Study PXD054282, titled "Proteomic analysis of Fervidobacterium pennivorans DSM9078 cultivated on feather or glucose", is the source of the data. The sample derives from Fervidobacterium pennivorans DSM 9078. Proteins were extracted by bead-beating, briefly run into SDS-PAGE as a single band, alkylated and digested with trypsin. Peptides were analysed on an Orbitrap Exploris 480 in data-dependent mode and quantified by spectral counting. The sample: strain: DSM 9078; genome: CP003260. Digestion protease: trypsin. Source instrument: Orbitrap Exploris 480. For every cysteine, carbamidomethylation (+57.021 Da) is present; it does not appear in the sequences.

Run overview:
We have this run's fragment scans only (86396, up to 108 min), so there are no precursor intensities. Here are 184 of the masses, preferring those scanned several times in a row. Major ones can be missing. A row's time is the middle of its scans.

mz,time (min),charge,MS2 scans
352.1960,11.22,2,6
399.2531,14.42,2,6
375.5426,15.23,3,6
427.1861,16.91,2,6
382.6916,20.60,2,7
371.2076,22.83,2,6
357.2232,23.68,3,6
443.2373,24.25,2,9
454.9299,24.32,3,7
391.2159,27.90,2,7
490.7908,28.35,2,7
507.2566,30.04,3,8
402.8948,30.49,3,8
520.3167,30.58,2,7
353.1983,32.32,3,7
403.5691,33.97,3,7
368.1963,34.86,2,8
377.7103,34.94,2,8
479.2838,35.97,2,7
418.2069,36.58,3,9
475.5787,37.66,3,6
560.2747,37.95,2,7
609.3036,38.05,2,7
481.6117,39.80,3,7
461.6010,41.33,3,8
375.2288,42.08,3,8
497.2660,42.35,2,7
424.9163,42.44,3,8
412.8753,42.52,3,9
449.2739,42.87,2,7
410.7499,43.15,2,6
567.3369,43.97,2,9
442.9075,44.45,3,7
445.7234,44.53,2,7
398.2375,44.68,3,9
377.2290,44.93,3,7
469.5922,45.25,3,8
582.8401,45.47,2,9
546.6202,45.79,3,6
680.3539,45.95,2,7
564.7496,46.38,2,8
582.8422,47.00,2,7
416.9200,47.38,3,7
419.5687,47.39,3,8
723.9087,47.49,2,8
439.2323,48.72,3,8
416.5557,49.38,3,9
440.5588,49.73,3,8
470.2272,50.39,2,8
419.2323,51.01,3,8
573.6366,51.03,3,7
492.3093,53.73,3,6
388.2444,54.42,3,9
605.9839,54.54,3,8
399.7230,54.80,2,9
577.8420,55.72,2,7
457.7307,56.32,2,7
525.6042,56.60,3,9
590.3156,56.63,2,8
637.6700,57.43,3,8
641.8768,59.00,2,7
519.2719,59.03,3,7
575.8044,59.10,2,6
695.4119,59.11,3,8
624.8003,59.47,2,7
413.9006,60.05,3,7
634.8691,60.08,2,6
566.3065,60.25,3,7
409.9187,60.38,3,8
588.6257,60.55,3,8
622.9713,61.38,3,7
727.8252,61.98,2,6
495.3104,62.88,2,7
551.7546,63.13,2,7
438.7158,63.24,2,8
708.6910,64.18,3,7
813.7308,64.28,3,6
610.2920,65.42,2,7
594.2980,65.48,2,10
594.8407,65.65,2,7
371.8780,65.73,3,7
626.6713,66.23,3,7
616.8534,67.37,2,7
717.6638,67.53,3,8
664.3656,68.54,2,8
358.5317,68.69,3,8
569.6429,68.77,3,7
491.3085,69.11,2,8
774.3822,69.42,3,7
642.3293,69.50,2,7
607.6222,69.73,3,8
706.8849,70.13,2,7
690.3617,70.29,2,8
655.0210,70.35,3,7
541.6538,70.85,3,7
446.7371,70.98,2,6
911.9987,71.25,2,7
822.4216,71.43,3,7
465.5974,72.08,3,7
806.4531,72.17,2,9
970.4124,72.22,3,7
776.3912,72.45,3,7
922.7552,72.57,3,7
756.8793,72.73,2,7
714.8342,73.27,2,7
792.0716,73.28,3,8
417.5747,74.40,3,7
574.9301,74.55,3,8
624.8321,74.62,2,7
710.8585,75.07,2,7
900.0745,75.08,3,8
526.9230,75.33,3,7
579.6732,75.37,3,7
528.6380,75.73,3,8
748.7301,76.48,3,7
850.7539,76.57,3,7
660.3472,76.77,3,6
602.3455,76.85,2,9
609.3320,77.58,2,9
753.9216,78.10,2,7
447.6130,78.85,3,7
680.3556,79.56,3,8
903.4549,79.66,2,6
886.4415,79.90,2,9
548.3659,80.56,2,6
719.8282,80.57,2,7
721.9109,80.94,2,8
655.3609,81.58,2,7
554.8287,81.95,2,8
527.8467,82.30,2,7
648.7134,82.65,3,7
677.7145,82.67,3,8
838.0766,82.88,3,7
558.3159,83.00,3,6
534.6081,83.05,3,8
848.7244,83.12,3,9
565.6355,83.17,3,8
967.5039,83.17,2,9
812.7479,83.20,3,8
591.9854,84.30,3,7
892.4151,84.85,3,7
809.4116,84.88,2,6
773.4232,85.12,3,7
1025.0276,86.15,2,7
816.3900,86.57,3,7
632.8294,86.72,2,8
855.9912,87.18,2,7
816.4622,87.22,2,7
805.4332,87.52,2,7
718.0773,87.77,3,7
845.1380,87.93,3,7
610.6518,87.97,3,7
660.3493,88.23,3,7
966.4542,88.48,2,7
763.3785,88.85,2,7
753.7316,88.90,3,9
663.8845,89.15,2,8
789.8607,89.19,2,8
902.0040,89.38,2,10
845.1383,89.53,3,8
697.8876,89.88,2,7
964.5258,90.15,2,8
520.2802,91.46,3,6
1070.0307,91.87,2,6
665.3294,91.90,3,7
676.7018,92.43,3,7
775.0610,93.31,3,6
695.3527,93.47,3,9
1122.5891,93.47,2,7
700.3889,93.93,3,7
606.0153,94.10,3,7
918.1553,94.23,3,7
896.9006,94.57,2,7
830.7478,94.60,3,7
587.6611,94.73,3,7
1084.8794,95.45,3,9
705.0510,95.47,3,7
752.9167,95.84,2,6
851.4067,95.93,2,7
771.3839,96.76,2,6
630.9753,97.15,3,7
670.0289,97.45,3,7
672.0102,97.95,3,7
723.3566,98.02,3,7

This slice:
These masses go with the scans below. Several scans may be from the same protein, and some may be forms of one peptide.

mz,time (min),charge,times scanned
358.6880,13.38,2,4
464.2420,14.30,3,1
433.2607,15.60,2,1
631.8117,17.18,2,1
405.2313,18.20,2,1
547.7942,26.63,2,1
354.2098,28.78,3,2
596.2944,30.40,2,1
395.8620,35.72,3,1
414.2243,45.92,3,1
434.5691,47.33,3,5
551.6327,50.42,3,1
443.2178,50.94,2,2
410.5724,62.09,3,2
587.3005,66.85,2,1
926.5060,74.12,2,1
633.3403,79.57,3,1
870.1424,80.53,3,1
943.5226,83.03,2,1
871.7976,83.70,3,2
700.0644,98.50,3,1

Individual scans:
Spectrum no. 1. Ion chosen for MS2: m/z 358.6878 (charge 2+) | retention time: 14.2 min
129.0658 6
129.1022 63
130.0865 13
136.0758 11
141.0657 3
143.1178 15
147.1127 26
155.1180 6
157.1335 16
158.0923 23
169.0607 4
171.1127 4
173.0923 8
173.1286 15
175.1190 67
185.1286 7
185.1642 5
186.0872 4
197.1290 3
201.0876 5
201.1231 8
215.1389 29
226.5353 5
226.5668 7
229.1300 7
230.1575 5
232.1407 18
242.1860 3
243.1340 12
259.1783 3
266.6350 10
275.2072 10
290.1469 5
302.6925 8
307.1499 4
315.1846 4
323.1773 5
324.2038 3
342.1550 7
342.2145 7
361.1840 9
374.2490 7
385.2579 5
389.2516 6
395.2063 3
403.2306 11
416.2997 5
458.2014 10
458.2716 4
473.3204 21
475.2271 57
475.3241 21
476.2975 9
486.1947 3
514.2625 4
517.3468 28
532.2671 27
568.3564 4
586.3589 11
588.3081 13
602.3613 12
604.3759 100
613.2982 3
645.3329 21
Peak annotations:
  175.1190 y1+
  232.1407 y2+
  361.1840 y3+
  475.2271 y4+
  588.3081 y5+
  645.3329 y6+
  129.0658 b2+
  158.0923 y1-NH3+
  458.2014 y4-NH3+
Match: AGINEGR
ID confidence: 99%
From: Probable septum site-determining protein MinC (minC, H9UD30)

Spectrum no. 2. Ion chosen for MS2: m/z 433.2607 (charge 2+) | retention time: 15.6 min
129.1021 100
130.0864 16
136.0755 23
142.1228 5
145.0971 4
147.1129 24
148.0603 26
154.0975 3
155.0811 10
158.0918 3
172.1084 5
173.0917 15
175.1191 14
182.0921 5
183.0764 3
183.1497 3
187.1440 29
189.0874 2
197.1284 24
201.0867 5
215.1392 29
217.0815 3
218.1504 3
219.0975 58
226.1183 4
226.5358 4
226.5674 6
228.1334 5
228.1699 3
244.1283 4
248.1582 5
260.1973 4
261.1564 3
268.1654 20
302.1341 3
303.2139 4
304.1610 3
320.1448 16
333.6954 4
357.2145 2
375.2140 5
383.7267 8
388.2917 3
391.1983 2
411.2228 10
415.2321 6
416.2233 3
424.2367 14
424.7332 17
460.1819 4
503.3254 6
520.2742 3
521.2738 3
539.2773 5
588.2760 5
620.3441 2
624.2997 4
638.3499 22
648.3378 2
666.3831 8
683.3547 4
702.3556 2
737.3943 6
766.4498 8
Peak annotations:
  147.1129 y1+
  248.1582 y2+
  411.2228 y3+
  539.2773 y4+
  638.3499 y5+
  766.4498 y6+
  383.7267 y6++
  228.1699 b2+
  129.1021 y1-H2O+
  130.0864 y1-NH3+
  521.2738 y4-H2O+
  620.3441 y5-H2O+
  375.2140 y6-NH3++
  391.1983 int(VQY)
  136.0755 Imm-Y
Match: VKVQYTK
ID confidence: 99%
From: Uncharacterized protein (Ferpe_1912, H9UEL8)

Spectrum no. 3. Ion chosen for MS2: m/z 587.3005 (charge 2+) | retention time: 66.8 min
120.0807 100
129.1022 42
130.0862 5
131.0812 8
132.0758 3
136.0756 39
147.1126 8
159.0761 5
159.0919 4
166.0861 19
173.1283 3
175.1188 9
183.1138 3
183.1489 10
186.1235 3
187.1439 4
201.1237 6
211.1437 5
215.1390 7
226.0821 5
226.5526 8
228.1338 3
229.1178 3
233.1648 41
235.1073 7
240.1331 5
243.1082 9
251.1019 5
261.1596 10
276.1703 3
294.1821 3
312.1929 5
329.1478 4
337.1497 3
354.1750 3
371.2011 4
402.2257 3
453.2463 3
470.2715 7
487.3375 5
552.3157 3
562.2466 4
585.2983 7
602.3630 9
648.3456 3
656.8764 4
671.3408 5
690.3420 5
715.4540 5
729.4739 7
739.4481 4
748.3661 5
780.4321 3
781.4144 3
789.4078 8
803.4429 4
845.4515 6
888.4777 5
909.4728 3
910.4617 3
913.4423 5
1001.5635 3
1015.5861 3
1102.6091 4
Peak annotations:
  166.0861 y1+
  329.1478 y2+
  671.3408 y5+
  913.4423 y7+
  261.1596 b2+
  845.4515 b7+
  233.1648 a2+
  228.1338 int(LN)
  243.1082 int(NQ)
  371.2011 int(NQK)
  470.2715 int(NQKV)
  120.0807 Imm-F
  136.0756 Imm-Y
Match: FLNQKVDYF
ID confidence: 30%
Not ruled out: other, probability 70%
From: Uncharacterized protein (Ferpe_1912, H9UEL8), if the peptide is right

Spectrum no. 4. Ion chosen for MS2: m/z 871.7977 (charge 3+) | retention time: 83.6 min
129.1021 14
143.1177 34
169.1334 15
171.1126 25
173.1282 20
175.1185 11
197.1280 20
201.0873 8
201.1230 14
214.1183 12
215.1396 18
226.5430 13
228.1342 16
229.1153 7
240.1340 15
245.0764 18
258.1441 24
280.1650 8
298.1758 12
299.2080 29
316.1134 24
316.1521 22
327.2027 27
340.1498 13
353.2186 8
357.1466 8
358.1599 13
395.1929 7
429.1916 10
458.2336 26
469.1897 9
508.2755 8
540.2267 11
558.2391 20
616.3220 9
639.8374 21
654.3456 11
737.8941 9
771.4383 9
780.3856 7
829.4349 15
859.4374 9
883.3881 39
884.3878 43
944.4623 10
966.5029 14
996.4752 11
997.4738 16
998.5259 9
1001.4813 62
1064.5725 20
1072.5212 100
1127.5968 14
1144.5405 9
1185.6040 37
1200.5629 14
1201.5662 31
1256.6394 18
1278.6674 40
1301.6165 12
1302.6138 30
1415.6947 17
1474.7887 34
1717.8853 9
Peak annotations:
  780.3856 y7+
  1278.6674 y12+
  639.8374 y12++
  1474.7887 y14+
  737.8941 y14++
  1717.8853 y16+
  859.4374 y16++
  966.5029 y18++
  1064.5725 y20++
  171.1126 b2+
  258.1441 b3+
  129.1021 y1-H2O+
  240.1340 b3-H2O+
  353.2186 b4-H2O+
  143.1177 a2+
  280.1650 int(PVT-H2O)
  298.1758 int(PVT)
  316.1521 int(SID)
  654.3456 int(PVTINE)
Match: GISIDPVTINEPVPSSVKDFANSVK
ID confidence: 90%
From: Uncharacterized protein (Ferpe_1912, H9UEL8)

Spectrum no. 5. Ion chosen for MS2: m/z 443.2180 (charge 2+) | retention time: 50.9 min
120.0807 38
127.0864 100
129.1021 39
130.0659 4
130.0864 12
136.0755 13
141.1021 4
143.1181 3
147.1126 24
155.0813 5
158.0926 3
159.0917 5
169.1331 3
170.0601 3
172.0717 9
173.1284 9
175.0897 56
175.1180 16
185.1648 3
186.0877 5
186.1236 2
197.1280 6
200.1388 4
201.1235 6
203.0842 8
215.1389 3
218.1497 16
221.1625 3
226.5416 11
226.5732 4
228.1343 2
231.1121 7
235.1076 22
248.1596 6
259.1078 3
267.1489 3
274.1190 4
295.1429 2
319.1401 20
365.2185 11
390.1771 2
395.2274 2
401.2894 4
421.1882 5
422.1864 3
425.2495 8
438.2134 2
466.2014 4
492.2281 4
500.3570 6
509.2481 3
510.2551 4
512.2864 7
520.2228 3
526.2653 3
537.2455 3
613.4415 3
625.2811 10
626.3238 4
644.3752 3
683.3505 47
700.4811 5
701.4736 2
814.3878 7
Peak annotations:
  147.1126 y1+
  218.1497 y2+
  365.2185 y3+
  512.2864 y4+
  626.3238 y5+
  683.3505 y6+
  814.3878 y7+
  203.0842 b2+
  129.1021 y1-H2O+
  130.0864 y1-NH3+
  200.1388 y2-H2O+
  201.1235 y2-NH3+
  175.0897 a2+
  319.1401 int(GNF)
  120.0807 Imm-F
Match: AMGNFFAK
ID confidence: 99%
From: Probable septum site-determining protein MinC (minC, H9UD30)

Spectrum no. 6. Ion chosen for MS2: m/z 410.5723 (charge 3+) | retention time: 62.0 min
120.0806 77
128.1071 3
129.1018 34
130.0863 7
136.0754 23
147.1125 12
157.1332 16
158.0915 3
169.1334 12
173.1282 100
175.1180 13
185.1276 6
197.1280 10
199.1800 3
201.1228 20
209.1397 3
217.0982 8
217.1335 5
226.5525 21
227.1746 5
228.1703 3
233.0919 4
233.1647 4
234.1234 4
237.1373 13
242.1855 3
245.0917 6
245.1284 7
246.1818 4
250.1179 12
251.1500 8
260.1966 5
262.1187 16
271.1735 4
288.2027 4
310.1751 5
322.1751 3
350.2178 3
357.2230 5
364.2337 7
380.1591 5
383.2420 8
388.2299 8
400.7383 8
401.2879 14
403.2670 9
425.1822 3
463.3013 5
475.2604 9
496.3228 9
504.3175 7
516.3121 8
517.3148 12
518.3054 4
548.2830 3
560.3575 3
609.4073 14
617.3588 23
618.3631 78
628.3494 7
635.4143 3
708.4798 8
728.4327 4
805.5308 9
Peak annotations:
  147.1125 y1+
  246.1818 y2+
  383.2420 y3+
  496.3228 y4+
  609.4073 y5+
  708.4798 y6+
  805.5308 y7+
  403.2670 y7++
  262.1187 b2+
  425.1822 b3+
  129.1018 y1-H2O+
  130.0863 y1-NH3+
  228.1703 y2-H2O+
  245.0917 b2-NH3+
  234.1234 a2+
  350.2178 int(LHV)
  364.2337 int(ILH)
  463.3013 int(VILH)
  560.3575 int(PVILH)
  120.0806 Imm-F
  136.0754 Imm-Y
Match: FNYPVILHVK
ID confidence: 99%
From: Probable septum site-determining protein MinC (minC, H9UD30)

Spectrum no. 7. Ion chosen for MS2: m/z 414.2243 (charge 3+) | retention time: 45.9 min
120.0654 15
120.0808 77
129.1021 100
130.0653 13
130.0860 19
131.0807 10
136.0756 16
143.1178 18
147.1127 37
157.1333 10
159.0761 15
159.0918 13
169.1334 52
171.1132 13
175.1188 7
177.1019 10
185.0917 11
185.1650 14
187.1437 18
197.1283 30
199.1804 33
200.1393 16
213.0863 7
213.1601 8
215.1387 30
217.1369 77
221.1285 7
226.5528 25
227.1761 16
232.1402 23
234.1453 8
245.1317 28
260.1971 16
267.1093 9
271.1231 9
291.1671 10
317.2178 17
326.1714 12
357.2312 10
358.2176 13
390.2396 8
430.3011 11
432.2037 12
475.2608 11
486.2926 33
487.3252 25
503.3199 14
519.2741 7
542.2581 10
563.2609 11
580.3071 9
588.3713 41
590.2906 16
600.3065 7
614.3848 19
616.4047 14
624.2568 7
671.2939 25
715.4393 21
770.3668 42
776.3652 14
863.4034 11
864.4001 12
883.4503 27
Peak annotations:
  147.1127 y1+
  542.2581 y4+
  671.2939 y5+
  770.3668 y6+
  883.4503 y7+
  245.1317 b2+
  358.2176 b3+
  129.1021 y1-H2O+
  130.0860 y1-NH3+
  217.1369 a2+
Match: IMLLVEEHEK
ID confidence: 99%
From: Probable septum site-determining protein MinC (minC, H9UD30)

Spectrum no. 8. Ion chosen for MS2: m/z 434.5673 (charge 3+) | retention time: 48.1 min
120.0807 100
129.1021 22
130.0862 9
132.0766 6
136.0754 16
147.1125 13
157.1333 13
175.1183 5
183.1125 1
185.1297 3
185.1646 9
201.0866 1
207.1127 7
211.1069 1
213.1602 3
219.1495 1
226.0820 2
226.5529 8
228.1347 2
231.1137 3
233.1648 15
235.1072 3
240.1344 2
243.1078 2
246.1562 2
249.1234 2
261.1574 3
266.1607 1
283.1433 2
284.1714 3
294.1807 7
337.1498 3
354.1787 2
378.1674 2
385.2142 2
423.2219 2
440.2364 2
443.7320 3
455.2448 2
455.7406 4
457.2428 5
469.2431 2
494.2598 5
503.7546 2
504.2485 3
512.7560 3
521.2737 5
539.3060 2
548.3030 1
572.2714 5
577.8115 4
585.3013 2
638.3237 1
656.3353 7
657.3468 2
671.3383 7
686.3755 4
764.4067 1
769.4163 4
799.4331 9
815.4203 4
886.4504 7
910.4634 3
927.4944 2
Peak annotations:
  147.1125 y1+
  294.1807 y2+
  457.2428 y3+
  572.2714 y4+
  671.3383 y5+
  799.4331 y6+
  927.4944 y7+
  521.2737 y8++
  577.8115 y9++
  261.1574 b2+
  129.1021 y1-H2O+
  130.0862 y1-NH3+
  910.4634 y7-NH3+
  455.2448 y7-H2O++
  455.7406 y7-NH3++
  512.7560 y8-NH3++
  233.1648 a2+
  228.1347 int(LN)
  243.1078 int(NQ)
  378.1674 int(VDY)
  120.0807 Imm-F
  136.0754 Imm-Y
Match: FLNQKVDYFK
ID confidence: 99%
From: Uncharacterized protein (Ferpe_1912, H9UEL8)

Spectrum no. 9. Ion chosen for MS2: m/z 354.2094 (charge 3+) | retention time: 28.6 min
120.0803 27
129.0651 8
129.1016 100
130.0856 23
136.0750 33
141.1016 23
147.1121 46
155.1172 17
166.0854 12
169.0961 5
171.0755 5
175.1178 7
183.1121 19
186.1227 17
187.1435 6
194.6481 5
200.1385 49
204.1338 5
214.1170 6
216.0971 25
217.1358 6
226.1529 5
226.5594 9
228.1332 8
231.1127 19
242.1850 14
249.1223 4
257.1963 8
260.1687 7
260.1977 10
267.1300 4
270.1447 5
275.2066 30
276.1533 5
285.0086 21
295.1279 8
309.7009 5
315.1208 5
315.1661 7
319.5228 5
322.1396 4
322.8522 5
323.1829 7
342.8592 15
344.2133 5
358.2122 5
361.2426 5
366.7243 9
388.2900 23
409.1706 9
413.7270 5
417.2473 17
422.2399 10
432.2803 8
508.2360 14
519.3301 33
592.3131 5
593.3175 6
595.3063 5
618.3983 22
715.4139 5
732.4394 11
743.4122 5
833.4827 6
Peak annotations:
  147.1121 y1+
  275.2066 y2+
  388.2900 y3+
  194.6481 y3++
  519.3301 y4+
  260.1687 y4++
  618.3983 y5+
  309.7009 y5++
  732.4394 y6+
  366.7243 y6++
  833.4827 y7+
  417.2473 y7++
  228.1332 b2+
  129.1016 y1-H2O+
  130.0856 y1-NH3+
  257.1963 y2-H2O+
  715.4139 y6-NH3+
  358.2122 y6-NH3++
  200.1385 a2+
  315.1661 int(TNV)
Match: NLTNVMIKK
ID confidence: 99%
From: Uncharacterized protein (Ferpe_1912, H9UEL8)

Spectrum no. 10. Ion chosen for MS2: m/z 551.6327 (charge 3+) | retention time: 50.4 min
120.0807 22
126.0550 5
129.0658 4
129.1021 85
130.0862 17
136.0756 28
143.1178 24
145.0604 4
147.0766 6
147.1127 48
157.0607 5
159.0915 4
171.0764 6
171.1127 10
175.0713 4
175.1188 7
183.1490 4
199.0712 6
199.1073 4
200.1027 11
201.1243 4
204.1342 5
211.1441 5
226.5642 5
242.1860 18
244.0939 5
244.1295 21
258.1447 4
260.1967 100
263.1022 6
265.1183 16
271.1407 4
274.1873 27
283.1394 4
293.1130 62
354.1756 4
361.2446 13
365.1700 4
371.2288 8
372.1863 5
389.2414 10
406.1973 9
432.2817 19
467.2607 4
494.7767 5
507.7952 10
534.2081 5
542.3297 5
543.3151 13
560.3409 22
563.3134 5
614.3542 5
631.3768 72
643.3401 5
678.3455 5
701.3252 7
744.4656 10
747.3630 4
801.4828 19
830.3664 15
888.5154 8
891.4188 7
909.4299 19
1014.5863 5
Peak annotations:
  147.1127 y1+
  260.1967 y2+
  361.2446 y3+
  432.2817 y4+
  560.3409 y5+
  631.3768 y6+
  744.4656 y7+
  801.4828 y8+
  888.5154 y9+
  242.1860 b2+
  678.3455 b6+
  909.4299 b9+
  129.1021 y1-H2O+
  130.0862 y1-NH3+
  542.3297 y5-H2O+
  543.3151 y5-NH3+
  614.3542 y6-NH3+
  244.1295 b4-NH3++
  747.3630 b7-H2O+
  891.4188 b9-H2O+
  143.1178 int(GL-CO)
  145.0604 int(SG)
  147.0766 int(SS-CO)
  157.0607 int(SS-H2O)
  171.1127 int(GL)
  175.0713 int(SS)
  200.1027 int(AQ)
  258.1447 int(SGL)
  263.1022 int(FD)
  271.1407 int(AQA)
  372.1863 int(AQAT)
  120.0807 Imm-F
Match: IKFDSSSSGLAQATLK
ID confidence: 99%
From: Uncharacterized protein (Ferpe_1912, H9UEL8)

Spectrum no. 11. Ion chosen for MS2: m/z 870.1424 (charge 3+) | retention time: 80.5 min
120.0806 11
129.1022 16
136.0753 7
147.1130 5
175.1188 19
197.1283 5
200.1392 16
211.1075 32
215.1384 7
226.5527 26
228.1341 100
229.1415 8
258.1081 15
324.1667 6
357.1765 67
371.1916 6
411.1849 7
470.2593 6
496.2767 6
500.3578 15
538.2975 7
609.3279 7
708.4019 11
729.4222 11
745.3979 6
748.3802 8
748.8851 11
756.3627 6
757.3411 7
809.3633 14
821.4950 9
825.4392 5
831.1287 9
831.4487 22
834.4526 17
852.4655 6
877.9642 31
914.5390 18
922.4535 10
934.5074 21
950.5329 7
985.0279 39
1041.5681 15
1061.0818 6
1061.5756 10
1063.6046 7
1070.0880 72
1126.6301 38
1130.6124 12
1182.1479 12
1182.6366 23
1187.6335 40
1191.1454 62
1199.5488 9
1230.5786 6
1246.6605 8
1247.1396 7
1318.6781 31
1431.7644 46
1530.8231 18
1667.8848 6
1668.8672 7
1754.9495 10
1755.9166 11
Peak annotations:
  175.1188 y1+
  500.3578 y4+
  729.4222 y6+
  914.5390 y8+
  1130.6124 y10+
  1187.6335 y11+
  1318.6781 y12+
  1431.7644 y13+
  1530.8231 y14+
  1667.8848 y15+
  834.4526 y15++
  877.9642 y16++
  934.5074 y17++
  985.0279 y18++
  1041.5681 y19++
  1070.0880 y20++
  1126.6301 y21++
  1191.1454 y22++
  228.1341 b2+
  357.1765 b3+
  470.2593 b4+
  825.4392 y15-H2O++
  1061.0818 y20-H2O++
  1182.1479 y22-H2O++
  1182.6366 y22-NH3++
  1246.6605 y23-NH3++
  211.1075 b2-NH3+
  1061.5756 b10-NH3+
  200.1392 a2+
  197.1283 int(LT-H2O)
  215.1384 int(LT)
  258.1081 int(QE)
  324.1667 int(SHV)
  371.1916 int(QEL)
Match: VQELGLTISHVLMGSEGKNDVIIR
ID confidence: 99%
From: Probable septum site-determining protein MinC (minC, H9UD30)

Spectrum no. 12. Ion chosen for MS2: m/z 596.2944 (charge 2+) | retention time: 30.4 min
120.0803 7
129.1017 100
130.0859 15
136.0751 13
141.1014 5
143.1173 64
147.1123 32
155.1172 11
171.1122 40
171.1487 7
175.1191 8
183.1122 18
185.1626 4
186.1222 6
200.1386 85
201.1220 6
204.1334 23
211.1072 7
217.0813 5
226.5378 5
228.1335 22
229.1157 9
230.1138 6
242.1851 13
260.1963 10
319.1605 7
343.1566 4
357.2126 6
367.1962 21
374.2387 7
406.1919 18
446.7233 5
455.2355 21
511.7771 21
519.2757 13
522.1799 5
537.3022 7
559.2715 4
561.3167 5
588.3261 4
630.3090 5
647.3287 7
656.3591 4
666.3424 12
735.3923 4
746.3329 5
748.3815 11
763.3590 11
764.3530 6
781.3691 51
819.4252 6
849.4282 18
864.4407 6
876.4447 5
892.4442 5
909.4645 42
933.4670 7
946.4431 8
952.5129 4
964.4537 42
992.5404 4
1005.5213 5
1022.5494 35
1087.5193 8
Peak annotations:
  147.1123 y1+
  204.1334 y2+
  319.1605 y3+
  406.1919 y4+
  519.2757 y5+
  647.3287 y6+
  748.3815 y7+
  849.4282 y8+
  964.4537 y9+
  228.1335 b2+
  343.1566 b3+
  129.1017 y1-H2O+
  130.0859 y1-NH3+
  186.1222 y2-H2O+
  630.3090 y6-NH3+
  946.4431 y9-H2O+
  211.1072 b2-NH3+
  200.1386 a2+
Match: NLDTTQLSDGK
ID confidence: 99%
From: Uncharacterized protein (Ferpe_1912, H9UEL8)

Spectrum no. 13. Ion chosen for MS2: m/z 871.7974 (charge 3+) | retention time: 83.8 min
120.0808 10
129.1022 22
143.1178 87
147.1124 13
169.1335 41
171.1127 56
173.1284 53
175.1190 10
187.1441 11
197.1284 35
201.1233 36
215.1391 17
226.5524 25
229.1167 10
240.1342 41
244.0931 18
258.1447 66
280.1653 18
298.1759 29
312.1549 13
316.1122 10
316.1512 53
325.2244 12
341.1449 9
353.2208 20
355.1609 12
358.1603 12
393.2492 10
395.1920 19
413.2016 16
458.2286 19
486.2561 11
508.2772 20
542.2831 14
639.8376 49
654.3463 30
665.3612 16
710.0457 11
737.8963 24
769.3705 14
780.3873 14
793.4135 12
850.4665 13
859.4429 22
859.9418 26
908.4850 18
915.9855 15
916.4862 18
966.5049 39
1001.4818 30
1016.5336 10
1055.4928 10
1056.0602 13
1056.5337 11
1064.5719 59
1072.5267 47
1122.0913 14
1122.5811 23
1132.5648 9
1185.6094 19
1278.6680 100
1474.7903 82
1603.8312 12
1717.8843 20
The same precursor as scan 4 and at about the same time. Shared peaks include scan 4's y12+, y12++, y14+, y14++, y16+, y16++, y18++ and y20++.
Peak annotations:
  147.1124 y1+
  665.3612 y6+
  780.3873 y7+
  908.4850 y8+
  1278.6680 y12+
  639.8376 y12++
  1474.7903 y14+
  737.8963 y14++
  1603.8312 y15+
  1717.8843 y16+
  859.4429 y16++
  915.9855 y17++
  966.5049 y18++
  1064.5719 y20++
  1122.0913 y21++
  171.1127 b2+
  258.1447 b3+
  486.2561 b5+
  129.1022 y1-H2O+
  793.4135 y15-H2O++
  1056.0602 y20-NH3++
  240.1342 b3-H2O+
  353.2208 b4-H2O+
  1132.5648 b22-NH3++
  143.1178 a2+
  169.1335 int(PV-CO)
  173.1284 int(IS-CO)
  187.1441 int(TI-CO)
  197.1284 int(PV)
  201.1233 int(IS)
  215.1391 int(TI)
  229.1167 int(ID)
  244.0931 int(NE)
  280.1653 int(PVT-H2O)
  298.1759 int(PVT)
  312.1549 int(DPV)
  316.1512 int(SID)
  341.1449 int(NEP)
  413.2016 int(SIDP)
  654.3463 int(PVTINE)
  120.0808 Imm-F
  859.9418 y16++ isotope
  916.4862 y17++ isotope
Match: GISIDPVTINEPVPSSVKDFANSVK
ID confidence: 99%
From: Uncharacterized protein (Ferpe_1912, H9UEL8)

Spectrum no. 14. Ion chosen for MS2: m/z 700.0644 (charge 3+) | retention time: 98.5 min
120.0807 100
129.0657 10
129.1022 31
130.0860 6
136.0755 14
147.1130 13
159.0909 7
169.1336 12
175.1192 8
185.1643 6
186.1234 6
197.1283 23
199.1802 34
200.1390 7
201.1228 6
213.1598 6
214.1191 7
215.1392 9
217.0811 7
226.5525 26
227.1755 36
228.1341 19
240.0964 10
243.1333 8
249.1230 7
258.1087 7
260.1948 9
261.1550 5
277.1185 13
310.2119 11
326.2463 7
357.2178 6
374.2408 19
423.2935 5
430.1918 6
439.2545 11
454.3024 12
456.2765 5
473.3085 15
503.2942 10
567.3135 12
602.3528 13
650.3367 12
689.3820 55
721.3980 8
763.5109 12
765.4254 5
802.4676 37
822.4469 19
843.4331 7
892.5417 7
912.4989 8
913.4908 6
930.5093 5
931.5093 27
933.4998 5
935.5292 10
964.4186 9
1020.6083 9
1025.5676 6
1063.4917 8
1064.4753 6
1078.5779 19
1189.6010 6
Peak annotations:
  147.1130 y1+
  260.1948 y2+
  374.2408 y3+
  473.3085 y4+
  602.3528 y5+
  689.3820 y6+
  802.4676 y7+
  931.5093 y8+
  1078.5779 y9+
  227.1755 b2+
  326.2463 b3+
  454.3024 b4+
  763.5109 b7+
  1020.6083 b9+
  129.1022 y1-H2O+
  130.0860 y1-NH3+
  913.4908 y8-H2O+
  1189.6010 y10-NH3+
  199.1802 a2+
  169.1336 int(PV-CO)
  185.1643 int(IV-CO)
  186.1234 int(VN-CO)
  197.1283 int(PV)
  200.1390 int(VQ-CO)
  201.1228 int(IS)
  213.1598 int(IV)
  214.1191 int(VN)
  215.1392 int(IE-CO)
  217.0811 int(SE)
  228.1341 int(VQ)
  240.0964 int(EQ-H2O)
  243.1333 int(IE)
  249.1230 int(FE-CO)
  258.1087 int(EQ)
  277.1185 int(FE)
  310.2119 int(PVI)
  430.1918 int(SEVN)
  439.2545 int(PVIE)
  567.3135 int(PVIEQ)
  120.0807 Imm-F
Match: LIVQPVIEQFEISEVNLK
ID confidence: 99%
From: Uncharacterized protein (Ferpe_1912, H9UEL8)

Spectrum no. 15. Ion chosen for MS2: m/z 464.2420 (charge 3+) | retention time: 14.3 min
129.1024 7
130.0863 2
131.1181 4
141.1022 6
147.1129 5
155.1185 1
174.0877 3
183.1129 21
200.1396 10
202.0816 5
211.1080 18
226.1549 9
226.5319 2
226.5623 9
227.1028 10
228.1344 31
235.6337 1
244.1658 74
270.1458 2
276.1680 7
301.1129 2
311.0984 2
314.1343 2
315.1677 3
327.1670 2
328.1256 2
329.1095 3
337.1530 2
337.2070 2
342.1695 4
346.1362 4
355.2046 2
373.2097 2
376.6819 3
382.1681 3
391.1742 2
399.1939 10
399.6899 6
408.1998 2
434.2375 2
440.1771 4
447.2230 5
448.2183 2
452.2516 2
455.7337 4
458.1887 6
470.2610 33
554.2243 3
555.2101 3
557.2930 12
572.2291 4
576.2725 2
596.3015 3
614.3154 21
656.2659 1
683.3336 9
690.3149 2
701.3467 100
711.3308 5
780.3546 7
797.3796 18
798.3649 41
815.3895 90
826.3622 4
Peak annotations:
  276.1680 y2+
  448.2183 y4+
  576.2725 y5+
  690.3149 y6+
  129.1024 b2++
  337.1530 y6-NH3++
Match: KKVDMVNQGDTR
ID confidence: 55%
Not ruled out: other, probability 45%
From: Probable septum site-determining protein MinC (minC, H9UD30), if the peptide is right
Further peaks fit a co-eluting peptide: INSGSPEPK [z=2] - y1+ 147.1129, b2+ 228.1344, y2+ 244.1658, b3+ 315.1677, y3+ 373.2097, y4+ 470.2610, y5+ 557.2930, y6+ 614.3154, y7+ 701.3467, y8+ 815.3895

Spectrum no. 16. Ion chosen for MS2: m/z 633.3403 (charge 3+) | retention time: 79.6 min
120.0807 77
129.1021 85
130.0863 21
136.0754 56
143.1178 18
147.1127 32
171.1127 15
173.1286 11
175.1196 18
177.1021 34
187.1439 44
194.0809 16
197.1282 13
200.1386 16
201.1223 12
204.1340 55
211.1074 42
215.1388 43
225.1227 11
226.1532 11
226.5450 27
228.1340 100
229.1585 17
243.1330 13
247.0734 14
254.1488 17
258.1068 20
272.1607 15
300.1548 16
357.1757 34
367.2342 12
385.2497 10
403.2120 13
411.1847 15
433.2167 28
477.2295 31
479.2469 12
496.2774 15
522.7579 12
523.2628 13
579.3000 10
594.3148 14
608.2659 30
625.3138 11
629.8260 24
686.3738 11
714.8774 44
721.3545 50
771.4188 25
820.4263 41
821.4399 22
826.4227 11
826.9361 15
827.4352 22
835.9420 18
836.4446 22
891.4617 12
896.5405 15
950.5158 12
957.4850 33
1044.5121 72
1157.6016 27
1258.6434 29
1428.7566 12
Relative to scan 11, this peptide measures about 710.41 Da lighter. Recurring here: that scan's b2+ and b3+. Shifted by that mass: scan 11's y8+ to 204.1340 (y2+ here), y11+ to 477.2295 (y5+ here), y12+ to 608.2659 (y6+ here), y13+ to 721.3545 (y7+ here), y14+ to 820.4263 (y8+ here).
Peak annotations:
  147.1127 y1+
  204.1340 y2+
  477.2295 y5+
  608.2659 y6+
  721.3545 y7+
  820.4263 y8+
  957.4850 y9+
  479.2469 y9++
  1044.5121 y10+
  522.7579 y10++
  1157.6016 y11+
  579.3000 y11++
  1258.6434 y12+
  629.8260 y12++
  686.3738 y13++
  1428.7566 y14+
  714.8774 y14++
  771.4188 y15++
  835.9420 y16++
  228.1340 b2+
  357.1757 b3+
  129.1021 y1-H2O+
  130.0863 y1-NH3+
  826.9361 y16-H2O++
  827.4352 y16-NH3++
  891.4617 y17-NH3++
  211.1074 b2-NH3+
  200.1386 a2+
  143.1178 int(LG-CO)
  171.1127 int(LG)
  173.1286 int(IS-CO)
  187.1439 int(LT-CO)
  197.1282 int(LT-H2O)
  201.1223 int(IS)
  215.1388 int(LT)
  225.1227 int(EL-H2O)
  243.1330 int(EL)
  254.1488 int(GLT-H2O)
  258.1068 int(QE)
  272.1607 int(GLT)
  300.1548 int(ELG)
  523.2628 y10++ isotope
  836.4446 y16++ isotope
Match: VQELGLTISHVLMGSEGK
ID confidence: 99%
From: Probable septum site-determining protein MinC (minC, H9UD30)

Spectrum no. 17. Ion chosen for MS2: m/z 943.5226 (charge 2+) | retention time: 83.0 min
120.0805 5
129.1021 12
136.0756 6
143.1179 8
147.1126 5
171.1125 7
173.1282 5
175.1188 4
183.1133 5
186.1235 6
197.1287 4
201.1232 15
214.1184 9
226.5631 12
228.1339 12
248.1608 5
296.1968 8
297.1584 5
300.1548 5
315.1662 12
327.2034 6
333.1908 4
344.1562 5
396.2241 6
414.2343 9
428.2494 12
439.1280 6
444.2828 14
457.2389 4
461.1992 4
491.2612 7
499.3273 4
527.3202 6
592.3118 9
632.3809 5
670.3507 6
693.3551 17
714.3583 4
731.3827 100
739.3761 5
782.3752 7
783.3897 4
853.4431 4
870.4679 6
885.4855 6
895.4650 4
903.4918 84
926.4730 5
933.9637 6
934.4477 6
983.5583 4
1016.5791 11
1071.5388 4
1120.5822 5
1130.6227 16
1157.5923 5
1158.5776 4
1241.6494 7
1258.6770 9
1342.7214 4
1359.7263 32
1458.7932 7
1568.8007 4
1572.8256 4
Peak annotations:
  147.1126 y1+
  333.1908 y2+
  491.2612 y4+
  592.3118 y5+
  693.3551 y6+
  903.4918 y8+
  1016.5791 y9+
  1130.6227 y10+
  1258.6770 y11+
  1359.7263 y12+
  1458.7932 y13+
  1572.8256 y14+
  201.1232 b2+
  428.2494 b4+
  527.3202 b5+
  870.4679 b8+
  983.5583 b9+
  129.1021 y1-H2O+
  885.4855 y8-H2O+
  1241.6494 y11-NH3+
  183.1133 b2-H2O+
  296.1968 b3-H2O+
  853.4431 b8-NH3+
  173.1282 a2+
  499.3273 a5+
  186.1235 int(NV-CO)
  214.1184 int(NV)
  228.1339 int(IN)
  315.1662 int(SIN)
  327.2034 int(INV)
  344.1562 int(TQN)
  414.2343 int(SINV)
  457.2389 int(TQNI)
Match: ISINVTQNIPITTGTWK
ID confidence: 99%
From: Uncharacterized protein (Ferpe_1912, H9UEL8)

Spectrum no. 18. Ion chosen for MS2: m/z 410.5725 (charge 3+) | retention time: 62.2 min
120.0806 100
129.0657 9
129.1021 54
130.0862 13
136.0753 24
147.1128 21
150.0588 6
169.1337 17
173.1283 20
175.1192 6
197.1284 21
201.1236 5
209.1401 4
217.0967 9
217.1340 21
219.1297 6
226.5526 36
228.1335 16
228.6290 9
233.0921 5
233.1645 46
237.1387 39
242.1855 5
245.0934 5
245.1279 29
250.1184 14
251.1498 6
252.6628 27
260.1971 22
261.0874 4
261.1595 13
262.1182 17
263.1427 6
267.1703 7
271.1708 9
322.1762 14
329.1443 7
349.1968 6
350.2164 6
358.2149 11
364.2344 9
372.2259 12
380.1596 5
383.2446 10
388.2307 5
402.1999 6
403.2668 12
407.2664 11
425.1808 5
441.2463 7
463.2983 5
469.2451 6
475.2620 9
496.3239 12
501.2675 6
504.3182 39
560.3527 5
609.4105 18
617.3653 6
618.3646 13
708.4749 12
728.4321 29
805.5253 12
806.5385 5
Same precursor as scan 6 and at about the same time. The peaks in common include scan 6's b2+, b3+, y1+, y4+, y5+, y6+, y7+ and y7++.
Peak annotations:
  147.1128 y1+
  496.3239 y4+
  609.4105 y5+
  708.4749 y6+
  805.5253 y7+
  403.2668 y7++
  262.1182 b2+
  425.1808 b3+
  129.1021 y1-H2O+
  130.0862 y1-NH3+
  245.0934 b2-NH3+
  350.2164 int(LHV)
  364.2344 int(ILH)
  463.2983 int(VILH)
  560.3527 int(PVILH)
  120.0806 Imm-F
  136.0753 Imm-Y
Match: FNYPVILHVK
ID confidence: 99%
From: Probable septum site-determining protein MinC (minC, H9UD30)

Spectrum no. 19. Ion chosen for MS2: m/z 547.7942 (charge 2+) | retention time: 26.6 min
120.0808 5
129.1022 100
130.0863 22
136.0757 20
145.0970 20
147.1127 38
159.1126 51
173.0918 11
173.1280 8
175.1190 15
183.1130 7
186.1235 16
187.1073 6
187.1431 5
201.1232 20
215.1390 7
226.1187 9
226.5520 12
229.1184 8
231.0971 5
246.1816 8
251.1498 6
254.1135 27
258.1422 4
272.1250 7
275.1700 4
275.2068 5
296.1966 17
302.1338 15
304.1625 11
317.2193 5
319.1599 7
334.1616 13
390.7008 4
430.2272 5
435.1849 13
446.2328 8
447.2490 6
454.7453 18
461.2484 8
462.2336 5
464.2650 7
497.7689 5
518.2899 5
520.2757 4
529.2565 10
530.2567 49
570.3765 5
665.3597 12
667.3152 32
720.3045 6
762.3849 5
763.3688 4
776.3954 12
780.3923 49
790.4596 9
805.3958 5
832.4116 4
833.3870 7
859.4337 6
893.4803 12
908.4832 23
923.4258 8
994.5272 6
Compared with scan 13, this peptide measures about 1518.80 Da lighter. Recurring here: scan 13's y1+, y6+, y7+ and y8+.
Peak annotations:
  147.1127 y1+
  246.1816 y2+
  447.2490 y4+
  518.2899 y5+
  665.3597 y6+
  780.3923 y7+
  390.7008 y7++
  908.4832 y8+
  454.7453 y8++
  187.1073 b2+
  430.2272 b4+
  762.3849 b7+
  129.1022 y1-H2O+
  130.0863 y1-NH3+
  763.3688 y7-NH3+
  446.2328 y8-NH3++
  159.1126 a2+
  462.2336 int(KDFA)
  120.0808 Imm-F
Match: SVKDFANSVK
ID confidence: 99%
From: Uncharacterized protein (Ferpe_1912, H9UEL8)

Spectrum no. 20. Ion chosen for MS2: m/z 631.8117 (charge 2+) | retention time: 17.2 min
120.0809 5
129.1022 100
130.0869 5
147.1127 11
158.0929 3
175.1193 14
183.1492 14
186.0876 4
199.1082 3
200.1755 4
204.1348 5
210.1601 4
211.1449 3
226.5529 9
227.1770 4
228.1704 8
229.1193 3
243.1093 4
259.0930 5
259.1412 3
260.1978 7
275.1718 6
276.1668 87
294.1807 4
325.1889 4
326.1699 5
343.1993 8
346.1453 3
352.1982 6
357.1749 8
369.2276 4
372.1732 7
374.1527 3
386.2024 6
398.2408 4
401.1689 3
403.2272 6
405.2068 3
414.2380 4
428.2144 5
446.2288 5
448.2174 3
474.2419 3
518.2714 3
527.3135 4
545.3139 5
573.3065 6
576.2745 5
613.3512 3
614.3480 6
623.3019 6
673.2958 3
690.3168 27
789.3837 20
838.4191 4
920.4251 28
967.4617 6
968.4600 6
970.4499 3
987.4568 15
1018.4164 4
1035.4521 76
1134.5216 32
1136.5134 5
Peak annotations:
  175.1193 y1+
  276.1668 y2+
  448.2174 y4+
  576.2745 y5+
  690.3168 y6+
  789.3837 y7+
  920.4251 y8+
  1035.4521 y9+
  1134.5216 y10+
  228.1704 b2+
  343.1993 b3+
  474.2419 b4+
  573.3065 b5+
  987.4568 b9+
  158.0929 y1-NH3+
  259.1412 y2-NH3+
  673.2958 y6-NH3+
  210.1601 b2-H2O+
  211.1449 b2-NH3+
  325.1889 b3-H2O+
  326.1699 b3-NH3+
  200.1755 a2+
  545.3139 a5+
  623.3019 precursor-NH3++
  186.0876 int(QG)
  243.1093 int(NQ)
  346.1453 int(VDM)
Match: KVDMVNQGDTR
ID confidence: 99%
From: Probable septum site-determining protein MinC (minC, H9UD30)

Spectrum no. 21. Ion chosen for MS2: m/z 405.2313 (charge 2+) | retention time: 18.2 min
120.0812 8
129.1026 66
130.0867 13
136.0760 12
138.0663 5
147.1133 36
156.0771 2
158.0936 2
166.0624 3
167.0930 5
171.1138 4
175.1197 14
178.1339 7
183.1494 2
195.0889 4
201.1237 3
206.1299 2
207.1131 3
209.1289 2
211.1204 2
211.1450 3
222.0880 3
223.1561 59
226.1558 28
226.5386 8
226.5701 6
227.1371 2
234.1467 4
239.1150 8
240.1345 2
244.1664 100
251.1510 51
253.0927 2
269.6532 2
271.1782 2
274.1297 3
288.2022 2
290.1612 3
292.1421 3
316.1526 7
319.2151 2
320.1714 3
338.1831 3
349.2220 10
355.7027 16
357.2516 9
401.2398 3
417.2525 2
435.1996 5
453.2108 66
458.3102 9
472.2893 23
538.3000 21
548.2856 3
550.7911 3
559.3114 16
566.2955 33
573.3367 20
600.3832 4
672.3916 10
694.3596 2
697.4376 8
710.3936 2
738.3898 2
Peak annotations:
  147.1133 y1+
  244.1664 y2+
  357.2516 y3+
  559.3114 y5+
  672.3916 y6+
  251.1510 b2+
  338.1831 b3+
  453.2108 b4+
  566.2955 b5+
  129.1026 y1-H2O+
  130.0867 y1-NH3+
  226.1558 y2-H2O+
  227.1371 y2-NH3+
  320.1714 b3-H2O+
  435.1996 b4-H2O+
  548.2856 b5-H2O+
  223.1561 a2+
  538.3000 a5+
  183.1494 int(IP-CO)
  201.1237 int(IS)
  211.1450 int(IP)
  316.1526 int(ISD)
Match: HISDIPK
ID confidence: 99%
From: Probable septum site-determining protein MinC (minC, H9UD30)

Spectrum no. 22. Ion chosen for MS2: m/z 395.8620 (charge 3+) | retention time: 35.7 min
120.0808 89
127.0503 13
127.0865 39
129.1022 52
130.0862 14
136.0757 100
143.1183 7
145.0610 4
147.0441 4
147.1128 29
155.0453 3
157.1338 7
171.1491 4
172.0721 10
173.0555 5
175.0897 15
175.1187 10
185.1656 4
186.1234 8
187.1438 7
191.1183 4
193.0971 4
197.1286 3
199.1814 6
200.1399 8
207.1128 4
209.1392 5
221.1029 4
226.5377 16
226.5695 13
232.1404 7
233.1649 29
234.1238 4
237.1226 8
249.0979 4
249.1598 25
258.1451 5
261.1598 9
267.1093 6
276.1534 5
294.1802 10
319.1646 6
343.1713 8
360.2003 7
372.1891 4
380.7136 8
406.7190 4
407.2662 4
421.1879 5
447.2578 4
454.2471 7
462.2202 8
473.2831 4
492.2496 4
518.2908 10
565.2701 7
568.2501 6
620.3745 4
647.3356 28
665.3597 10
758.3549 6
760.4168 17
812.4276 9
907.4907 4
Against scan 5, this peptide measures about 300.14 Da heavier. Shared peaks include that scan's y1+. Shifted by that mass: scan 5's y2+ to 518.2908 (y5+ here), y3+ to 665.3597 (y6+ here), y4+ to 812.4276 (y7+ here).
Peak annotations:
  147.1128 y1+
  319.1646 y3+
  447.2578 y4+
  518.2908 y5+
  665.3597 y6+
  812.4276 y7+
  406.7190 y7++
  492.2496 y9++
  129.1022 y1-H2O+
  130.0862 y1-NH3+
  175.0897 a2+
  372.1891 int(AKGD)
  120.0808 Imm-F
Match: AMGNFFAKGDK
ID confidence: 99%
From: Probable septum site-determining protein MinC (minC, H9UD30)
Further peaks fit a co-eluting peptide: YIFLGKGEEK [z=3] - y2+ 276.1534, y4+ 462.2202, y6+ 647.3356, y7+ 760.4168, y8+ 907.4907

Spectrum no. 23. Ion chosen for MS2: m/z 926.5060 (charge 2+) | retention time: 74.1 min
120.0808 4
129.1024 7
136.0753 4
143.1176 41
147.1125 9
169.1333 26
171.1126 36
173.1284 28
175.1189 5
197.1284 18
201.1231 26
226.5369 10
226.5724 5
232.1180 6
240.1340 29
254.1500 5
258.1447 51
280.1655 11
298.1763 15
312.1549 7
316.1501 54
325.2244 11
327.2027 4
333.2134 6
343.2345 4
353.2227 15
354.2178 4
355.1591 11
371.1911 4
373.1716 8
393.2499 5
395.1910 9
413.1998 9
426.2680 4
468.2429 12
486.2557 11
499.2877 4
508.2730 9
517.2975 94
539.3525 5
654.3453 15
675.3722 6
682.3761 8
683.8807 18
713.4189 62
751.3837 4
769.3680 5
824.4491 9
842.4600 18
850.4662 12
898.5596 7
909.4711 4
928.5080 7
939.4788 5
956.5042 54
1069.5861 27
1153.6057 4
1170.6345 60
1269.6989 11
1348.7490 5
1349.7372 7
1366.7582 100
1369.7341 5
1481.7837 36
Compared with scan 13, this peptide measures about 761.37 Da lighter. Recurring here: that scan's b2+, b3+, b5+ and y1+. Shifted by that mass, divided by the ion's charge: that scan's y12+ to 517.2975 (y5+ here), y14+ to 713.4189 (y7+ here), y15+ to 842.4600 (y8+ here), y16+ to 956.5042 (y9+ here), y20++ to 683.8807 (y13++ here).
Peak annotations:
  147.1125 y1+
  333.2134 y3+
  517.2975 y5+
  713.4189 y7+
  842.4600 y8+
  956.5042 y9+
  1069.5861 y10+
  1170.6345 y11+
  1269.6989 y12+
  1366.7582 y13+
  683.8807 y13++
  1481.7837 y14+
  171.1126 b2+
  258.1447 b3+
  486.2557 b5+
  682.3761 b7+
  129.1024 y1-H2O+
  499.2877 y5-H2O+
  824.4491 y8-H2O+
  939.4788 y9-NH3+
  1153.6057 y11-NH3+
  1348.7490 y13-H2O+
  1349.7372 y13-NH3+
  675.3722 y13-NH3++
  240.1340 b3-H2O+
  468.2429 b5-H2O+
  143.1176 a2+
  169.1333 int(PV-CO)
  173.1284 int(IS-CO)
  197.1284 int(PV)
  201.1231 int(IS)
  280.1655 int(PVT-H2O)
  298.1763 int(PVT)
  312.1549 int(DPV)
  316.1501 int(SID)
  371.1911 int(VPSS)
  413.1998 int(SIDP)
  654.3453 int(PVTINE)
Match: GISIDPVTINEPVPSSVK
ID confidence: 99%
From: Uncharacterized protein (Ferpe_1912, H9UEL8)

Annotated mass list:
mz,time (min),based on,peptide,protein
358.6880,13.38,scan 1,AGINEGR,minC
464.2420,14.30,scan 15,KKVDMVNQGDTR (uncertain),"minC, if the peptide is right"
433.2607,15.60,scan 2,VKVQYTK,Uncharacterized protein (H9UEL8)
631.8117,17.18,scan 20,KVDMVNQGDTR,minC
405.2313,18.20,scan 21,HISDIPK,minC
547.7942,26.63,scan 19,SVKDFANSVK,Uncharacterized protein (H9UEL8)
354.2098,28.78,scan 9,NLTNVMIKK,Uncharacterized protein (H9UEL8)
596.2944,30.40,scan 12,NLDTTQLSDGK,Uncharacterized protein (H9UEL8)
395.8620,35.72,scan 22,AMGNFFAKGDK,minC
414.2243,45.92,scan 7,IMLLVEEHEK,minC
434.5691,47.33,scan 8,FLNQKVDYFK,Uncharacterized protein (H9UEL8)
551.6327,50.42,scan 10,IKFDSSSSGLAQATLK,Uncharacterized protein (H9UEL8)
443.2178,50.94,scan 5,AMGNFFAK,minC
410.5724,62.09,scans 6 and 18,FNYPVILHVK,minC
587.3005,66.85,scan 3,FLNQKVDYF (only a guess),"Uncharacterized protein (H9UEL8), if the peptide is right"
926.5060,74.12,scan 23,GISIDPVTINEPVPSSVK,Uncharacterized protein (H9UEL8)
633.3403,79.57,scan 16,VQELGLTISHVLMGSEGK,minC
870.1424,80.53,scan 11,VQELGLTISHVLMGSEGKNDVIIR,minC
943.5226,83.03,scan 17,ISINVTQNIPITTGTWK,Uncharacterized protein (H9UEL8)
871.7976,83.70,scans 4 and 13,GISIDPVTINEPVPSSVKDFANSVK,Uncharacterized protein (H9UEL8)
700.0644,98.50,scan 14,LIVQPVIEQFEISEVNLK,Uncharacterized protein (H9UEL8)

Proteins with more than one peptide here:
- Scans 1, 5, 6, 7, 11, 16, 18, 20, 21 and 22: 9 peptides of Probable septum site-determining protein MinC (minC, H9UD30). These scans cover residues 34-61, 66-89, 91-101, 153-159 and 186-195 of its 214 residues. Scan 15 may belong here too.
- Scans 2, 4, 8, 9, 10, 12, 13, 14, 17, 19 and 23: 10 peptides of Uncharacterized protein (Ferpe_1912, H9UEL8). These scans cover residues 32-38, 216-224, 230-283, 476-500 and 583-600 of its 833 residues. Scan 3 may belong here too.